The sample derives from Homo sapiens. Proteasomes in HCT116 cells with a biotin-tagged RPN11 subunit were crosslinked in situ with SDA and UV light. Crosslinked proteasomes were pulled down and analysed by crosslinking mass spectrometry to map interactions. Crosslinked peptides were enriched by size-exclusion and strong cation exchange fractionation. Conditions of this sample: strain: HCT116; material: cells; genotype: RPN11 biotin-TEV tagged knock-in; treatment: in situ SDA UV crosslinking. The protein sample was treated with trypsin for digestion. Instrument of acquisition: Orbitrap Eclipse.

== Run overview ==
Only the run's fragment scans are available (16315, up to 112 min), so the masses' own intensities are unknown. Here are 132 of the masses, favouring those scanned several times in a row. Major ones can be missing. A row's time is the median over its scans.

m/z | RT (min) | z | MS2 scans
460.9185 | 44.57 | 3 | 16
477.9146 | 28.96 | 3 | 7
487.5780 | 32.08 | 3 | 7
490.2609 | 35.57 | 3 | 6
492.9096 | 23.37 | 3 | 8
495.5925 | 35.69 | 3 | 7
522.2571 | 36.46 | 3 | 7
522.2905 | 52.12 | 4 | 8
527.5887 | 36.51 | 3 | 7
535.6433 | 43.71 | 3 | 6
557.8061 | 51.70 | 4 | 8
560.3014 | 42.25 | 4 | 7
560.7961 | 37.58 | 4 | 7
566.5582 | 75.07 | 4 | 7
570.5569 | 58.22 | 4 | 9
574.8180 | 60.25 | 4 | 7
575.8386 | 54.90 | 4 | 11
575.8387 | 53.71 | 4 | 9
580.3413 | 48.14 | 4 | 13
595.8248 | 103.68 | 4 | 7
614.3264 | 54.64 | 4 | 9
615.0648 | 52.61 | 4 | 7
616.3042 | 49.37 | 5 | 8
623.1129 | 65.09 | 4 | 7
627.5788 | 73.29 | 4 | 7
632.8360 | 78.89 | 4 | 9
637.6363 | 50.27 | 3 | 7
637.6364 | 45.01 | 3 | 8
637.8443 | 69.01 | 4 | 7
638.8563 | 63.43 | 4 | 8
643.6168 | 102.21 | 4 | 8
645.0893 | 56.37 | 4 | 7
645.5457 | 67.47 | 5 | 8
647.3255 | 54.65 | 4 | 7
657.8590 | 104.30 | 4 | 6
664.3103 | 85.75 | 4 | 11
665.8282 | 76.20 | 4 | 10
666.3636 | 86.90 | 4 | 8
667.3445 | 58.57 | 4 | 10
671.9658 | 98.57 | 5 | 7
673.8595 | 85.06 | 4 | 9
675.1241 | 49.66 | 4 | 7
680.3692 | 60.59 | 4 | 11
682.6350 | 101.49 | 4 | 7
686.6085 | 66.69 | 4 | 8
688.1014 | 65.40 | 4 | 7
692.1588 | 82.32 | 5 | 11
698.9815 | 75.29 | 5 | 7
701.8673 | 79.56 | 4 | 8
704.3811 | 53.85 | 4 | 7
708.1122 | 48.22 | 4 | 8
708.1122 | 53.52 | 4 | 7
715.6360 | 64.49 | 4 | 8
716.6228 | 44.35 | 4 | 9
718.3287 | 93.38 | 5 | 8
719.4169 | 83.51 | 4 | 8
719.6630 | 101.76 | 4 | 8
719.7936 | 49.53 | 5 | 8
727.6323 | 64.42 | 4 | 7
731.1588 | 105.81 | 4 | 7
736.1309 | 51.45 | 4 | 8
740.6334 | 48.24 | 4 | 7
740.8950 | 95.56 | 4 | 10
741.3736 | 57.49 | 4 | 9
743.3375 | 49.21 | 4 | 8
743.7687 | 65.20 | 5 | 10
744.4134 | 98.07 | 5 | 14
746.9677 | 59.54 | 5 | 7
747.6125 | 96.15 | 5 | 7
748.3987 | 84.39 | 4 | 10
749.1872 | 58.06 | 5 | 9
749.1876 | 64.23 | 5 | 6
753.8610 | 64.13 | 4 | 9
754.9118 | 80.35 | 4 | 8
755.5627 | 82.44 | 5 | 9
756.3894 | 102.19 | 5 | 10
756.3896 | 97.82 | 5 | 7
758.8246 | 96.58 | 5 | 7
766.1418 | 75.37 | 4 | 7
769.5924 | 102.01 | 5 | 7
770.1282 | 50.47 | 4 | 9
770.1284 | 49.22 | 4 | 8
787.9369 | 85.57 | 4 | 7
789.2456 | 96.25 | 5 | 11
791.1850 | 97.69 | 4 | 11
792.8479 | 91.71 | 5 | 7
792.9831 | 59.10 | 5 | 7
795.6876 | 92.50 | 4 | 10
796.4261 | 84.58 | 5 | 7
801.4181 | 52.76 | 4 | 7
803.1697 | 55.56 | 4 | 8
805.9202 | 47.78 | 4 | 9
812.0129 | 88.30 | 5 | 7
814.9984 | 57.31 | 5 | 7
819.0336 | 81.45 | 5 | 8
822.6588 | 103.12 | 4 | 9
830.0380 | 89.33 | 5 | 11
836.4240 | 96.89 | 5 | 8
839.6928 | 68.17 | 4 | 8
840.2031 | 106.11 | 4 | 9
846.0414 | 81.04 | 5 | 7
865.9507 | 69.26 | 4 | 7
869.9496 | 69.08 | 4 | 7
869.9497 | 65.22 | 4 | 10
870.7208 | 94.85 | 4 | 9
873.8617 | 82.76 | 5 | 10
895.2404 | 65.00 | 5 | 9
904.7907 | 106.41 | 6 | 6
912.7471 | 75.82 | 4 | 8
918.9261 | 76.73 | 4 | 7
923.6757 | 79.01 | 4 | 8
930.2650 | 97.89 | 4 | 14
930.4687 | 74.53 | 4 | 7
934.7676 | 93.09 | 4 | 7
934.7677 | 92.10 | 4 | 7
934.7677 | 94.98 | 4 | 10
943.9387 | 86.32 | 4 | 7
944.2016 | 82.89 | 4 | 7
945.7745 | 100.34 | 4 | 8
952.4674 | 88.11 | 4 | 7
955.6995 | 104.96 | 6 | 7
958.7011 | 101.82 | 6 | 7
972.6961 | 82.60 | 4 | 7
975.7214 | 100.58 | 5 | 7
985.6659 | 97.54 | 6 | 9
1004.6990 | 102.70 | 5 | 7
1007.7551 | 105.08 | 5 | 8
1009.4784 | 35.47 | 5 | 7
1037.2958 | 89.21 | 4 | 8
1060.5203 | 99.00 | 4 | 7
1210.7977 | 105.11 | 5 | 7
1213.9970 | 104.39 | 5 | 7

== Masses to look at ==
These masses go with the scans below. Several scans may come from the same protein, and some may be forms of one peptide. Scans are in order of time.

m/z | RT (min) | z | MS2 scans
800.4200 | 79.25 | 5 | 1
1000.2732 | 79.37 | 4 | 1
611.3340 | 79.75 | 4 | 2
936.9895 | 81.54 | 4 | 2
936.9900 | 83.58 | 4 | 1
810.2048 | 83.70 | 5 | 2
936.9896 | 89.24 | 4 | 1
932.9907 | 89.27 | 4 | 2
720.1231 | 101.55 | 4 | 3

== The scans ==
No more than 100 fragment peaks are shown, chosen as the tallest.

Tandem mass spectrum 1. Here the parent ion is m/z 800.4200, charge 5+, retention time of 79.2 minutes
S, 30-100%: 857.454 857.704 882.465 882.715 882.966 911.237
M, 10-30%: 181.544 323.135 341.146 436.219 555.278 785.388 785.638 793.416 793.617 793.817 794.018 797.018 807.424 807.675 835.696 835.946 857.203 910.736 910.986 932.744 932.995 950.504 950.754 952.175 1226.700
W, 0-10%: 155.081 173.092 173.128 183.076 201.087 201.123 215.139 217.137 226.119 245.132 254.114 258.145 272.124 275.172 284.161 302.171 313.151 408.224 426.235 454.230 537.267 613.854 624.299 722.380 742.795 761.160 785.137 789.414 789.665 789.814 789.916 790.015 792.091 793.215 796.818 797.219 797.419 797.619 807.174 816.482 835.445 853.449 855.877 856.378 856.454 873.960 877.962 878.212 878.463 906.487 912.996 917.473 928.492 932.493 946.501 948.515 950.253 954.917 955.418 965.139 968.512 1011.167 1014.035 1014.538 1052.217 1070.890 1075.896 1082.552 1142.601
Annotation: y2 = 275.172 | y7 = 816.482 | y11 = 1226.700 | y11++ = 613.854 | y15++ = 856.454 | y16++ = 912.996 | y17++ = 948.515 | y18++ = 1014.035 | y21+++ = 792.091 | y28+++ = 1052.217 | y29+++ = 1075.896 | y31+++ = 1142.601 | b2 = 201.087 | b3 = 272.124 | y2-NH3 = 258.145 | b2-H2O = 183.076 | b3-H2O = 254.114 | b4-H2O = 341.146 | b5-H2O = 454.230 | b6-H2O = 555.278 | a2 = 173.092 | precursor-H2O^5 = 796.818 | precursor-NH3^5 = 797.018 | precursor-NH3^5 isotope = 797.219 | precursor-NH3^5 2nd isotope = 797.419 | precursor-NH3^5 3rd isotope = 797.619 | y18++ isotope = 1014.538
Likeliest peptide: EAASLTSLADSVHLQTPLHMAIAYNHPDVVSVILEQK - high
From: Rabankyrin-5 (ANKFY1, Q9P2R3)

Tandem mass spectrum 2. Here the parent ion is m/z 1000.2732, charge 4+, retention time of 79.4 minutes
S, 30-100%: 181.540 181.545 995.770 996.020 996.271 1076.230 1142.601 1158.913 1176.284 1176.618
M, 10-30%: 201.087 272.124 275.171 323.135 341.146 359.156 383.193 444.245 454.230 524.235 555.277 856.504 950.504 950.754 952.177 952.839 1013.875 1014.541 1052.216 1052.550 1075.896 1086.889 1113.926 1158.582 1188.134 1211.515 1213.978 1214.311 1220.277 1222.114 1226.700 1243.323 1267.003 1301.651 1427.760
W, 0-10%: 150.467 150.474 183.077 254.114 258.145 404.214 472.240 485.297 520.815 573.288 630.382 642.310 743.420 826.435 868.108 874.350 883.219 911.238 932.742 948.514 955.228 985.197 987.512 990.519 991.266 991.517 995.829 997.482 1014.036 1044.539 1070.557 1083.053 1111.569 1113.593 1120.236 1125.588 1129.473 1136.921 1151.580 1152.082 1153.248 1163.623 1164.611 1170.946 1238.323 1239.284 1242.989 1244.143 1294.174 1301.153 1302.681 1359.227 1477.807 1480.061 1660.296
The same neutral mass as scan 1, in a different charge state and at about the same time. Shared peaks include that scan's b3, y2, y11, y17++, y18++, y28+++, y29+++ and y31+++.
Annotation: y2 = 275.171 | y3 = 404.214 | y5 = 630.382 | y11 = 1226.700 | y13 = 1477.807 | y17++ = 948.514 | y18++ = 1014.036 | y27+++ = 1013.875 | y28+++ = 1052.216 | y29+++ = 1075.896 | y30+++ = 1113.593 | y31+++ = 1142.601 | y32+++ = 1176.284 | y33+++ = 1213.978 | y34+++ = 1242.989 | b2 = 201.087 | b3 = 272.124 | b4 = 359.156 | b5 = 472.240 | b6 = 573.288 | y2-NH3 = 258.145 | b2-H2O = 183.077 | b3-H2O = 254.114 | b4-H2O = 341.146 | b5-H2O = 454.230 | b6-H2O = 555.277 | b7-H2O = 642.310 | b9-H2O = 826.435 | a5 = 444.245 | precursor-H2O++++ = 995.770 | precursor-NH3++++ = 996.020 | precursor-NH3++++ isotope = 996.271 | y18++ isotope = 1014.541 | y28+++ isotope = 1052.550 | y29+++ isotope = 1076.230 | y30+++ isotope = 1113.926 | y32+++ isotope = 1176.618 | y33+++ isotope = 1214.311 | y34+++ isotope = 1243.323
Likeliest peptide: EAASLTSLADSVHLQTPLHMAIAYNHPDVVSVILEQK - high
From: Rabankyrin-5 (ANKFY1, Q9P2R3)

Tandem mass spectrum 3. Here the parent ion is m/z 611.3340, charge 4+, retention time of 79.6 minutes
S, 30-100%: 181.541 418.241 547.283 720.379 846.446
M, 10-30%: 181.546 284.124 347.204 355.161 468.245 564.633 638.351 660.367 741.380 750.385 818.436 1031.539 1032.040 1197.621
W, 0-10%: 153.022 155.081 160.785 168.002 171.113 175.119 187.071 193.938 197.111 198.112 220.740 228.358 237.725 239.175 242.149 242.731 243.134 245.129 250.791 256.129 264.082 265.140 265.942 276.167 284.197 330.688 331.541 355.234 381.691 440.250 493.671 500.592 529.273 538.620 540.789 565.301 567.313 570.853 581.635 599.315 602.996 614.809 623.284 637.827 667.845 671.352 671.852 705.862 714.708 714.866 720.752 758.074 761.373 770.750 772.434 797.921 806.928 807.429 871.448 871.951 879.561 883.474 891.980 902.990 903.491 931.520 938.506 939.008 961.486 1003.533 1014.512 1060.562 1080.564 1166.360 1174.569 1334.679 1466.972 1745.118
Annotation: y1 = 175.119 | y2 = 276.167 | y3 = 347.204 | y4 = 418.241 | y5 = 547.283 | y6 = 660.367 | y6++ = 330.688 | y8 = 818.436 | y9 = 931.520 | y10 = 1060.562 | y11 = 1197.621 | y11++ = 599.315 | y12 = 1334.679 | y12++ = 667.845 | y14++ = 797.921 | y15++ = 846.446 | y15+++ = 564.633 | y16++ = 902.990 | y17++ = 938.506 | y19++ = 1031.539 | y20+++ = 720.379 | y21+++ = 758.074 | b2 = 171.113 | b3 = 284.197 | b6 = 567.313 | b7 = 638.351 | b17++ = 891.980 | y5-H2O = 529.273 | y5-H2O++ = 265.140 | int. PG = 155.081 | int. GE = 187.071 | int. EL = 243.134 | int. PF = 245.129 | int. PGE = 284.124 | int. PGEA = 355.161 | int. PGEAL = 468.245 | int. PGEALP = 565.301 | int. PFIHHE = 761.373 | y16++ isotope = 903.491 | y17++ isotope = 939.008 | y19++ isotope = 1032.040
Likeliest peptide: LGIPGEALPFIHHELSALEAATR - very high
From: Oxidative stress-induced growth inhibitor 1 (OSGIN1, Q9UJX0)

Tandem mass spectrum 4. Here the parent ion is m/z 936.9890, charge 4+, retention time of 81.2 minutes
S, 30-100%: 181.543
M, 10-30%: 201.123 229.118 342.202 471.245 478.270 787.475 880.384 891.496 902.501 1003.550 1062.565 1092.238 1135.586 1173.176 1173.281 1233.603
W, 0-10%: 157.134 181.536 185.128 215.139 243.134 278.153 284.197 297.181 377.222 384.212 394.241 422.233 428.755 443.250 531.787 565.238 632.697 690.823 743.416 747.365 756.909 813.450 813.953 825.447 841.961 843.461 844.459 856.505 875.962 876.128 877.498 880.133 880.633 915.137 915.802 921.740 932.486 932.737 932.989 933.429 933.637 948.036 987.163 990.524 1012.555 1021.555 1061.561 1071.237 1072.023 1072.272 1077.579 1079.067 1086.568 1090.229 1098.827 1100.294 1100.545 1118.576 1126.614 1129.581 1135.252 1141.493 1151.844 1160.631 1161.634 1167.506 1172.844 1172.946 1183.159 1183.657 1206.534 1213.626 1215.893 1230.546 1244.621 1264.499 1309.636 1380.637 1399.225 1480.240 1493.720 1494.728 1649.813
Annotation: y2 = 278.153 | y3 = 377.222 | y4 = 478.270 | y7 = 787.475 | y7++ = 394.241 | y8 = 902.501 | y9 = 1003.550 | y10 = 1118.576 | y11 = 1233.603 | y12 = 1380.637 | y12++ = 690.823 | y13 = 1493.720 | y13++ = 747.365 | y15 = 1649.813 | y30+++ = 1092.238 | y31+++ = 1135.252 | y32+++ = 1172.946 | b2 = 229.118 | b3 = 342.202 | b4 = 471.245 | b21++ = 1126.614 | b22++ = 1183.159 | a2 = 201.123 | a4 = 443.250 | precursor-H2O++++ = 932.486 | precursor-NH3++++ = 932.737 | int. AVI = 284.197 | precursor-NH3++++ isotope = 932.989 | y32+++ isotope = 1173.281 | b22++ isotope = 1183.657
Likeliest peptide: DLLEPGC[Carbamidomethyl]SVLLNHKVHAVIGVLM[Oxidation]DDTDPLVTVMK - high
From: 26S proteasome regulatory subunit 4 (PSMC1, P62191)

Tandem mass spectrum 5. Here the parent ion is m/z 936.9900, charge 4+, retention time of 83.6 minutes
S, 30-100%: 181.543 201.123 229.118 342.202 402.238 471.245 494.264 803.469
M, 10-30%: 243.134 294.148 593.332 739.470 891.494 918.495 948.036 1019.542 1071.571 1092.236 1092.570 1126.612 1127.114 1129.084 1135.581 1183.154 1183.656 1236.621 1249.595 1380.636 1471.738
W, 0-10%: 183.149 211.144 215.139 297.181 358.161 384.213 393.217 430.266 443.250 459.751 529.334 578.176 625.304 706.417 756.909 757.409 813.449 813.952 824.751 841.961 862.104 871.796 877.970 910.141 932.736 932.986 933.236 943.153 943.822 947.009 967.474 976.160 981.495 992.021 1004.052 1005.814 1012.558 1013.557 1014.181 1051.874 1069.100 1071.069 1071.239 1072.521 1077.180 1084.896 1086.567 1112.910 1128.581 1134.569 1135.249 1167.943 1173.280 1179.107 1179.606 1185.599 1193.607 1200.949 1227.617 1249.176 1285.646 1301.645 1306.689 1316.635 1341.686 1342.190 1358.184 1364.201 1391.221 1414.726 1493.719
Same precursor as scan 4, but 2 min later. A modification may sit on another residue here, which would move the fragments between the two sites. Recurring here: that scan's b3, b4, b21++, b22++, y12, y13, y30+++ and y31+++.
Annotation: y2 = 294.148 | y3 = 393.217 | y4 = 494.264 | y5 = 593.332 | y6 = 706.417 | y7 = 803.469 | y7++ = 402.238 | y8 = 918.495 | y8++ = 459.751 | y9 = 1019.542 | y10 = 1134.569 | y11 = 1249.595 | y11++ = 625.304 | y12 = 1380.636 | y13 = 1493.719 | y30+++ = 1092.236 | y31+++ = 1135.249 | b2 = 229.118 | b3 = 342.202 | b4 = 471.245 | b18++ = 992.021 | b21++ = 1126.612 | b22++ = 1183.154 | b26+++ = 943.153 | b27++ = 1471.738 | b27+++ = 981.495 | y4-CH4SO = 430.266 | y5-CH4SO = 529.334 | y7-CH4SO = 739.470 | y11-CH4SO = 1185.599 | y12-CH4SO = 1316.635 | b11-H2O = 1179.606 | a2 = 201.123 | a4 = 443.250 | precursor-NH3++++ = 932.736 | int. PL-CO = 183.149 | int. PL = 211.144 | int. LE-CO = 215.139 | int. LE = 243.134 | precursor-NH3++++ isotope = 932.986 | precursor-NH3++++ 2nd isotope = 933.236 | y30+++ isotope = 1092.570 | b21++ isotope = 1127.114 | b22++ isotope = 1183.656
Likeliest peptide: DLLEPGC[Carbamidomethyl]SVLLNHKVHAVIGVLMDDTDPLVTVM[Oxidation]K - high
From: 26S proteasome regulatory subunit 4 (PSMC1, P62191)

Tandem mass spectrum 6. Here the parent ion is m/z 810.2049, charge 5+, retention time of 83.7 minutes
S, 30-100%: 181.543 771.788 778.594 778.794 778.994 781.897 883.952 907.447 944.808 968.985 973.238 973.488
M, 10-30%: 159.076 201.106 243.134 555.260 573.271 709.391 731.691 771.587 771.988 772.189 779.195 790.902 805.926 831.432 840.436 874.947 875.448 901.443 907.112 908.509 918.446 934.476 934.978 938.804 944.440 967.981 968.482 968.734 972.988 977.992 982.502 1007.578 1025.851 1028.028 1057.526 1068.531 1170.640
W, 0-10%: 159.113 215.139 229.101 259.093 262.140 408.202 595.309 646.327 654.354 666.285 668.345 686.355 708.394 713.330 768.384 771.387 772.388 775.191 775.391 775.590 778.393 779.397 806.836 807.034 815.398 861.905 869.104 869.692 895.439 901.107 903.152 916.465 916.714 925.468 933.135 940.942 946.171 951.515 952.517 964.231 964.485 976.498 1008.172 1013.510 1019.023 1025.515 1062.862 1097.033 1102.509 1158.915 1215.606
Annotation: y2 = 262.140 | y5 = 595.309 | y6 = 708.394 | y8 = 908.509 | y9 = 1007.578 | y10 = 1170.640 | y11++ = 654.354 | y14++ = 790.902 | y15++ = 840.436 | y16++ = 883.952 | y17++ = 934.476 | y18++ = 977.992 | y25+++ = 907.112 | y26+++ = 944.808 | y27+++ = 982.502 | y28+++ = 1025.515 | y29+++ = 1068.531 | y32+++ = 1158.915 | y36^5 = 778.594 | b2 = 159.076 | b6 = 573.271 | b11 = 1102.509 | b18++ = 940.942 | y14-H2O++ = 781.897 | y15-H2O++ = 831.432 | y16-H2O++ = 874.947 | y17-H2O++ = 925.468 | y18-H2O++ = 968.985 | b6-H2O = 555.260 | b8-H2O = 713.330 | y36^5 isotope = 778.794 | y36^5 2nd isotope = 778.994 | y36^5 3rd isotope = 779.195 | y16-H2O++ isotope = 875.448 | y25+++ isotope = 907.447 | y17++ isotope = 934.978 | y28+++ isotope = 1025.851
Likeliest peptide: GTPMSVGTLEEIIDDNHAIVSTSVGSEHYVSILSFVDK - very high
From: 26S proteasome regulatory subunit 4 (PSMC1, P62191)

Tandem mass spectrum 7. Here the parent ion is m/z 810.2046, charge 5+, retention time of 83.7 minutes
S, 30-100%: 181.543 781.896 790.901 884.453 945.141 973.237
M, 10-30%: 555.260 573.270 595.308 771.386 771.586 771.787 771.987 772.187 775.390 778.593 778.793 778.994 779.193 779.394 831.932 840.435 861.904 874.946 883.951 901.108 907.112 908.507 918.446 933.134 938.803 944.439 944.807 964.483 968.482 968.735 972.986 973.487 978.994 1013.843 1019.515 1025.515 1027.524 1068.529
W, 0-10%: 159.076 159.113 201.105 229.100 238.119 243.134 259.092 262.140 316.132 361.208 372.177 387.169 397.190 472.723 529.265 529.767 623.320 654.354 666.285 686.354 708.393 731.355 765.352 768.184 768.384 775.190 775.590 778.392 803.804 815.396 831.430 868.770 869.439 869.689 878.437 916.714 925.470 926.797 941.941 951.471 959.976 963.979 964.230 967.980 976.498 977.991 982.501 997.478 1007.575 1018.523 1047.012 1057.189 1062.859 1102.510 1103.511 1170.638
The same precursor as scan 6 and at about the same time. Shared peaks include scan 6's y16++, y18++, y25+++, y26+++, y27+++, y28+++, y29+++ and y36^5.
Annotation: y2 = 262.140 | y3 = 361.208 | y5 = 595.308 | y6 = 708.393 | y8 = 908.507 | y9 = 1007.575 | y10 = 1170.638 | y11++ = 654.354 | y14++ = 790.901 | y15++ = 840.435 | y16++ = 883.951 | y17+++ = 623.320 | y18++ = 977.991 | y19++ = 1027.524 | y24+++ = 868.770 | y25+++ = 907.112 | y26+++ = 944.807 | y27+++ = 982.501 | y28+++ = 1025.515 | y29+++ = 1068.529 | y36^5 = 778.593 | b2 = 159.076 | b4 = 387.169 | b6 = 573.270 | b11 = 1102.510 | b19++ = 997.478 | b20++ = 1047.012 | y14-H2O++ = 781.896 | y15-H2O++ = 831.430 | y16-H2O++ = 874.946 | y17-H2O++ = 925.470 | y19-H2O++ = 1018.523 | b3-H2O = 238.119 | b6-H2O = 555.260 | int. PMS = 316.132 | int. LEE = 372.177 | y36^5 isotope = 778.793 | y36^5 2nd isotope = 778.994 | y36^5 3rd isotope = 779.193 | y15-H2O++ isotope = 831.932 | y16++ isotope = 884.453 | y26+++ isotope = 945.141 | b11 isotope = 1103.511
Likeliest peptide: GTPMSVGTLEEIIDDNHAIVSTSVGSEHYVSILSFVDK - very high
From: 26S proteasome regulatory subunit 4 (PSMC1, P62191)

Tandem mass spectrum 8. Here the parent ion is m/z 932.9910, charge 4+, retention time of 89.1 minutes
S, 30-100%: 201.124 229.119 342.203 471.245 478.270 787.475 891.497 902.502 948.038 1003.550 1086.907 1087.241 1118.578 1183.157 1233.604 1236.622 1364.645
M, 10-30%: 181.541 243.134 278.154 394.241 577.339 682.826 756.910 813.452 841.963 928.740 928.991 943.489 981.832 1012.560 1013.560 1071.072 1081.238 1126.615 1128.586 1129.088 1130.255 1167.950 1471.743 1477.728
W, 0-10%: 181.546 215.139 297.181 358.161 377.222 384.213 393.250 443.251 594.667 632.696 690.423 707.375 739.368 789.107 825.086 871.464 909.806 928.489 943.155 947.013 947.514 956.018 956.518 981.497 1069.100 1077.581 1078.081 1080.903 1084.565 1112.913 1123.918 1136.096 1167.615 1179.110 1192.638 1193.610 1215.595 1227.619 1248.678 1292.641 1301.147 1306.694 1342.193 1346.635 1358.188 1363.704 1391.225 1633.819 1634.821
Compared with scan 4, this peptide measures about 15.99 Da lighter. Recurring here: that scan's y3, y4, y7, y7++, y8, y9, y10 and y11. Moved by the same mass, divided by the ion's charge: scan 4's y12 to 1364.645, y12++ to 682.826, y13 to 1477.728, y13++ to 739.368, y15 to 1633.819.
Annotation: y2 = 278.154 | y3 = 377.222 | y4 = 478.270 | y5 = 577.339 | y6 = 690.423 | y7 = 787.475 | y7++ = 394.241 | y8 = 902.502 | y9 = 1003.550 | y10 = 1118.578 | y11 = 1233.604 | y12 = 1364.645 | y12++ = 682.826 | y13 = 1477.728 | y13++ = 739.368 | y15 = 1633.819 | y30+++ = 1086.907 | y32+++ = 1167.615 | b2 = 229.119 | b3 = 342.203 | b4 = 471.245 | b21++ = 1126.615 | b22++ = 1183.157 | b22+++ = 789.107 | b23++ = 1248.678 | b25++ = 1363.704 | b26+++ = 943.155 | b27++ = 1471.743 | b27+++ = 981.497 | b30+++ = 1084.565 | y11-H2O = 1215.595 | y12-H2O = 1346.635 | a2 = 201.124 | a4 = 443.251 | precursor-H2O++++ = 928.489 | precursor-NH3++++ = 928.740 | int. LE-CO = 215.139 | int. LE = 243.134 | precursor-NH3++++ isotope = 928.991 | b26+++ isotope = 943.489 | b27+++ isotope = 981.832 | y30+++ isotope = 1087.241 | y32+++ isotope = 1167.950 | y15 isotope = 1634.821
Likeliest peptide: DLLEPGC[Carbamidomethyl]SVLLNHKVHAVIGVLMDDTDPLVTVMK - high
From: 26S proteasome regulatory subunit 4 (PSMC1, P62191)

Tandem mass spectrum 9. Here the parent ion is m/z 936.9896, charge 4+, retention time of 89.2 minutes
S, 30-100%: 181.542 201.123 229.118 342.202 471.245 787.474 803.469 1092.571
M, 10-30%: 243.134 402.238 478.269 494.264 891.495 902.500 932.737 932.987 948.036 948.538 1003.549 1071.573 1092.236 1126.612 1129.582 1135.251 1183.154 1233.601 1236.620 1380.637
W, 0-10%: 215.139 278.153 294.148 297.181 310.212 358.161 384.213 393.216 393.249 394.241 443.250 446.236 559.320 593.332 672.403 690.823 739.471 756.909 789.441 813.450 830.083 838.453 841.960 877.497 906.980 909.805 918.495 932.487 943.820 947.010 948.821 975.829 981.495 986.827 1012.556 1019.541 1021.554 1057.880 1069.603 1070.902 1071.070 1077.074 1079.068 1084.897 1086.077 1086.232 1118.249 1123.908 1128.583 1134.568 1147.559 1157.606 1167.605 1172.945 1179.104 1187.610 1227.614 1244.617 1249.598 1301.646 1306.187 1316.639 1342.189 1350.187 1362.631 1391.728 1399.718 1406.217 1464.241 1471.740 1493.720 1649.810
Same precursor as scan 5, but 6 min later. Shared peaks include that scan's y8, y9, y10, y11, y12, y13, y30+++ and y31+++.
Annotation: y2 = 294.148 | y3 = 393.216 | y4 = 494.264 | y5 = 593.332 | y7 = 803.469 | y7++ = 402.238 | y8 = 918.495 | y9 = 1019.541 | y10 = 1134.568 | y11 = 1249.598 | y12 = 1380.637 | y12++ = 690.823 | y13 = 1493.720 | y15 = 1649.810 | y30+++ = 1092.236 | y31+++ = 1135.251 | y32+++ = 1172.945 | b2 = 229.118 | b3 = 342.202 | b4 = 471.245 | b16++ = 906.980 | b20++ = 1077.074 | b21++ = 1126.612 | b22++ = 1183.154 | b24++ = 1306.187 | b27++ = 1471.740 | b27+++ = 981.495 | b31+++ = 1118.249 | y7-CH4SO = 739.471 | y12-CH4SO = 1316.639 | y12-H2O = 1362.631 | a2 = 201.123 | a4 = 443.250 | precursor-H2O++++ = 932.487 | precursor-NH3++++ = 932.737 | int. LE-CO = 215.139 | int. LE = 243.134 | int. PLV = 310.212 | precursor-NH3++++ isotope = 932.987 | y30+++ isotope = 1092.571
Likeliest peptide: DLLEPGC[Carbamidomethyl]SVLLNHKVHAVIGVLMDDTDPLVTVM[Oxidation]K - very high
From: 26S proteasome regulatory subunit 4 (PSMC1, P62191)

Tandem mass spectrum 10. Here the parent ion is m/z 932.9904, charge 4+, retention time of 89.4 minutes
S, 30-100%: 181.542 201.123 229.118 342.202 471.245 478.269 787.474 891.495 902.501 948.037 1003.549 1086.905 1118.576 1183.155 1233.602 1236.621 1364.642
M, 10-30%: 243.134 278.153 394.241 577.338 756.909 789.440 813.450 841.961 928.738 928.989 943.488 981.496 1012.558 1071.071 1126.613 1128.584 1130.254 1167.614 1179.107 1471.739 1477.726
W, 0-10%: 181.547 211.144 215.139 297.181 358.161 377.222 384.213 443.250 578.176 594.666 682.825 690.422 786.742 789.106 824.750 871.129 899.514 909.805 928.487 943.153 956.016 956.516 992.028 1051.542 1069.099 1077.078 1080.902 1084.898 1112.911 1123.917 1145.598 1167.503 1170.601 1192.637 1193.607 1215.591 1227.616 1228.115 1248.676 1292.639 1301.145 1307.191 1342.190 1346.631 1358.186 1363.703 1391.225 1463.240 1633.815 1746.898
Same precursor as scan 8 and at about the same time. The peaks in common include scan 8's y10, y11, y12, y12++, y13, y15, y30+++ and y32+++.
Annotation: y2 = 278.153 | y3 = 377.222 | y4 = 478.269 | y5 = 577.338 | y6 = 690.422 | y7 = 787.474 | y7++ = 394.241 | y8 = 902.501 | y9 = 1003.549 | y10 = 1118.576 | y11 = 1233.602 | y12 = 1364.642 | y12++ = 682.825 | y13 = 1477.726 | y15 = 1633.815 | y16 = 1746.898 | y30+++ = 1086.905 | y32+++ = 1167.614 | b2 = 229.118 | b3 = 342.202 | b4 = 471.245 | b18++ = 992.028 | b20++ = 1077.078 | b21++ = 1126.613 | b22++ = 1183.155 | b22+++ = 789.106 | b23++ = 1248.676 | b24+++ = 871.129 | b25++ = 1363.703 | b26+++ = 943.153 | b27++ = 1471.739 | b27+++ = 981.496 | b29+++ = 1051.542 | y11-H2O = 1215.591 | y12-H2O = 1346.631 | a2 = 201.123 | a4 = 443.250 | precursor-H2O++++ = 928.487 | precursor-NH3++++ = 928.738 | int. PL = 211.144 | int. LE-CO = 215.139 | int. LE = 243.134 | b22+++ isotope = 789.440 | precursor-NH3++++ isotope = 928.989 | b26+++ isotope = 943.488
Likeliest peptide: DLLEPGC[Carbamidomethyl]SVLLNHKVHAVIGVLMDDTDPLVTVMK - very high
From: 26S proteasome regulatory subunit 4 (PSMC1, P62191)

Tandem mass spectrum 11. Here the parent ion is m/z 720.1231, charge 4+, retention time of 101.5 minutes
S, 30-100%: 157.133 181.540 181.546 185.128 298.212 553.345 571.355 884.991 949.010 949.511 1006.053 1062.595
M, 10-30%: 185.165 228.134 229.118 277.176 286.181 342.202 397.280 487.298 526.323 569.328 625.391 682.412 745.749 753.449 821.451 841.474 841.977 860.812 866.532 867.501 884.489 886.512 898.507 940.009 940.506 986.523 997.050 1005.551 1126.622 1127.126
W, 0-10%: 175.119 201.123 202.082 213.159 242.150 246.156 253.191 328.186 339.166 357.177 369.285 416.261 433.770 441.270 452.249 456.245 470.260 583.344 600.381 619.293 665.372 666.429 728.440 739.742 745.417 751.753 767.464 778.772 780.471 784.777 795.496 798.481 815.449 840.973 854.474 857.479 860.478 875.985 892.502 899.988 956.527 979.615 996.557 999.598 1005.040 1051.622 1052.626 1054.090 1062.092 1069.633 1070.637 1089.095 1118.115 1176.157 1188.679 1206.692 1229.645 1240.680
Annotation: y1 = 175.119 | y3 = 416.261 | y4 = 487.298 | y5 = 600.381 | y6 = 728.440 | y7 = 857.479 | y8 = 986.523 | y11 = 1229.645 | b10++ = 619.293
Likeliest peptide: GRYC[Carbamidomethyl]MQLSQIQGLIGSVEEQLAQLR - high
From: Keratin, type I cytoskeletal 16 (KRT16, P08779) (or a close relative), a common contaminant

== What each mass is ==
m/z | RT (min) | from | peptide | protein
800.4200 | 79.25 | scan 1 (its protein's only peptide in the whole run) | EAASLTSLADSVHLQTPLHMAIAYNHPDVVSVILEQK | ANKFY1 (rests on one peptide)
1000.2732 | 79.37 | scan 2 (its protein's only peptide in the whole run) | EAASLTSLADSVHLQTPLHMAIAYNHPDVVSVILEQK | ANKFY1 (rests on one peptide)
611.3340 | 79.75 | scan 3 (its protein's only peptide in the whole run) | LGIPGEALPFIHHELSALEAATR | OSGIN1 (rests on one peptide)
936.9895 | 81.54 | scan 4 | DLLEPGC[Carbamidomethyl]SVLLNHKVHAVIGVLM[Oxidation]DDTDPLVTVMK | PSMC1
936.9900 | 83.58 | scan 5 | DLLEPGC[Carbamidomethyl]SVLLNHKVHAVIGVLMDDTDPLVTVM[Oxidation]K | PSMC1
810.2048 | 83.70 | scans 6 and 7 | GTPMSVGTLEEIIDDNHAIVSTSVGSEHYVSILSFVDK | PSMC1
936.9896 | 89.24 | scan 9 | DLLEPGC[Carbamidomethyl]SVLLNHKVHAVIGVLMDDTDPLVTVM[Oxidation]K | PSMC1
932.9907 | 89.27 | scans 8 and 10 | DLLEPGC[Carbamidomethyl]SVLLNHKVHAVIGVLMDDTDPLVTVMK | PSMC1
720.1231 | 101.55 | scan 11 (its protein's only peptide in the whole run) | GRYC[Carbamidomethyl]MQLSQIQGLIGSVEEQLAQLR | KRT16 (or a close relative), a contaminant (rests on one peptide)

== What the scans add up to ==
- Scans 4, 5, 6, 7, 8, 9 and 10: 2 peptides of 26S proteasome regulatory subunit 4 (PSMC1, P62191). These scans cover residues 104-175 of its 440 residues.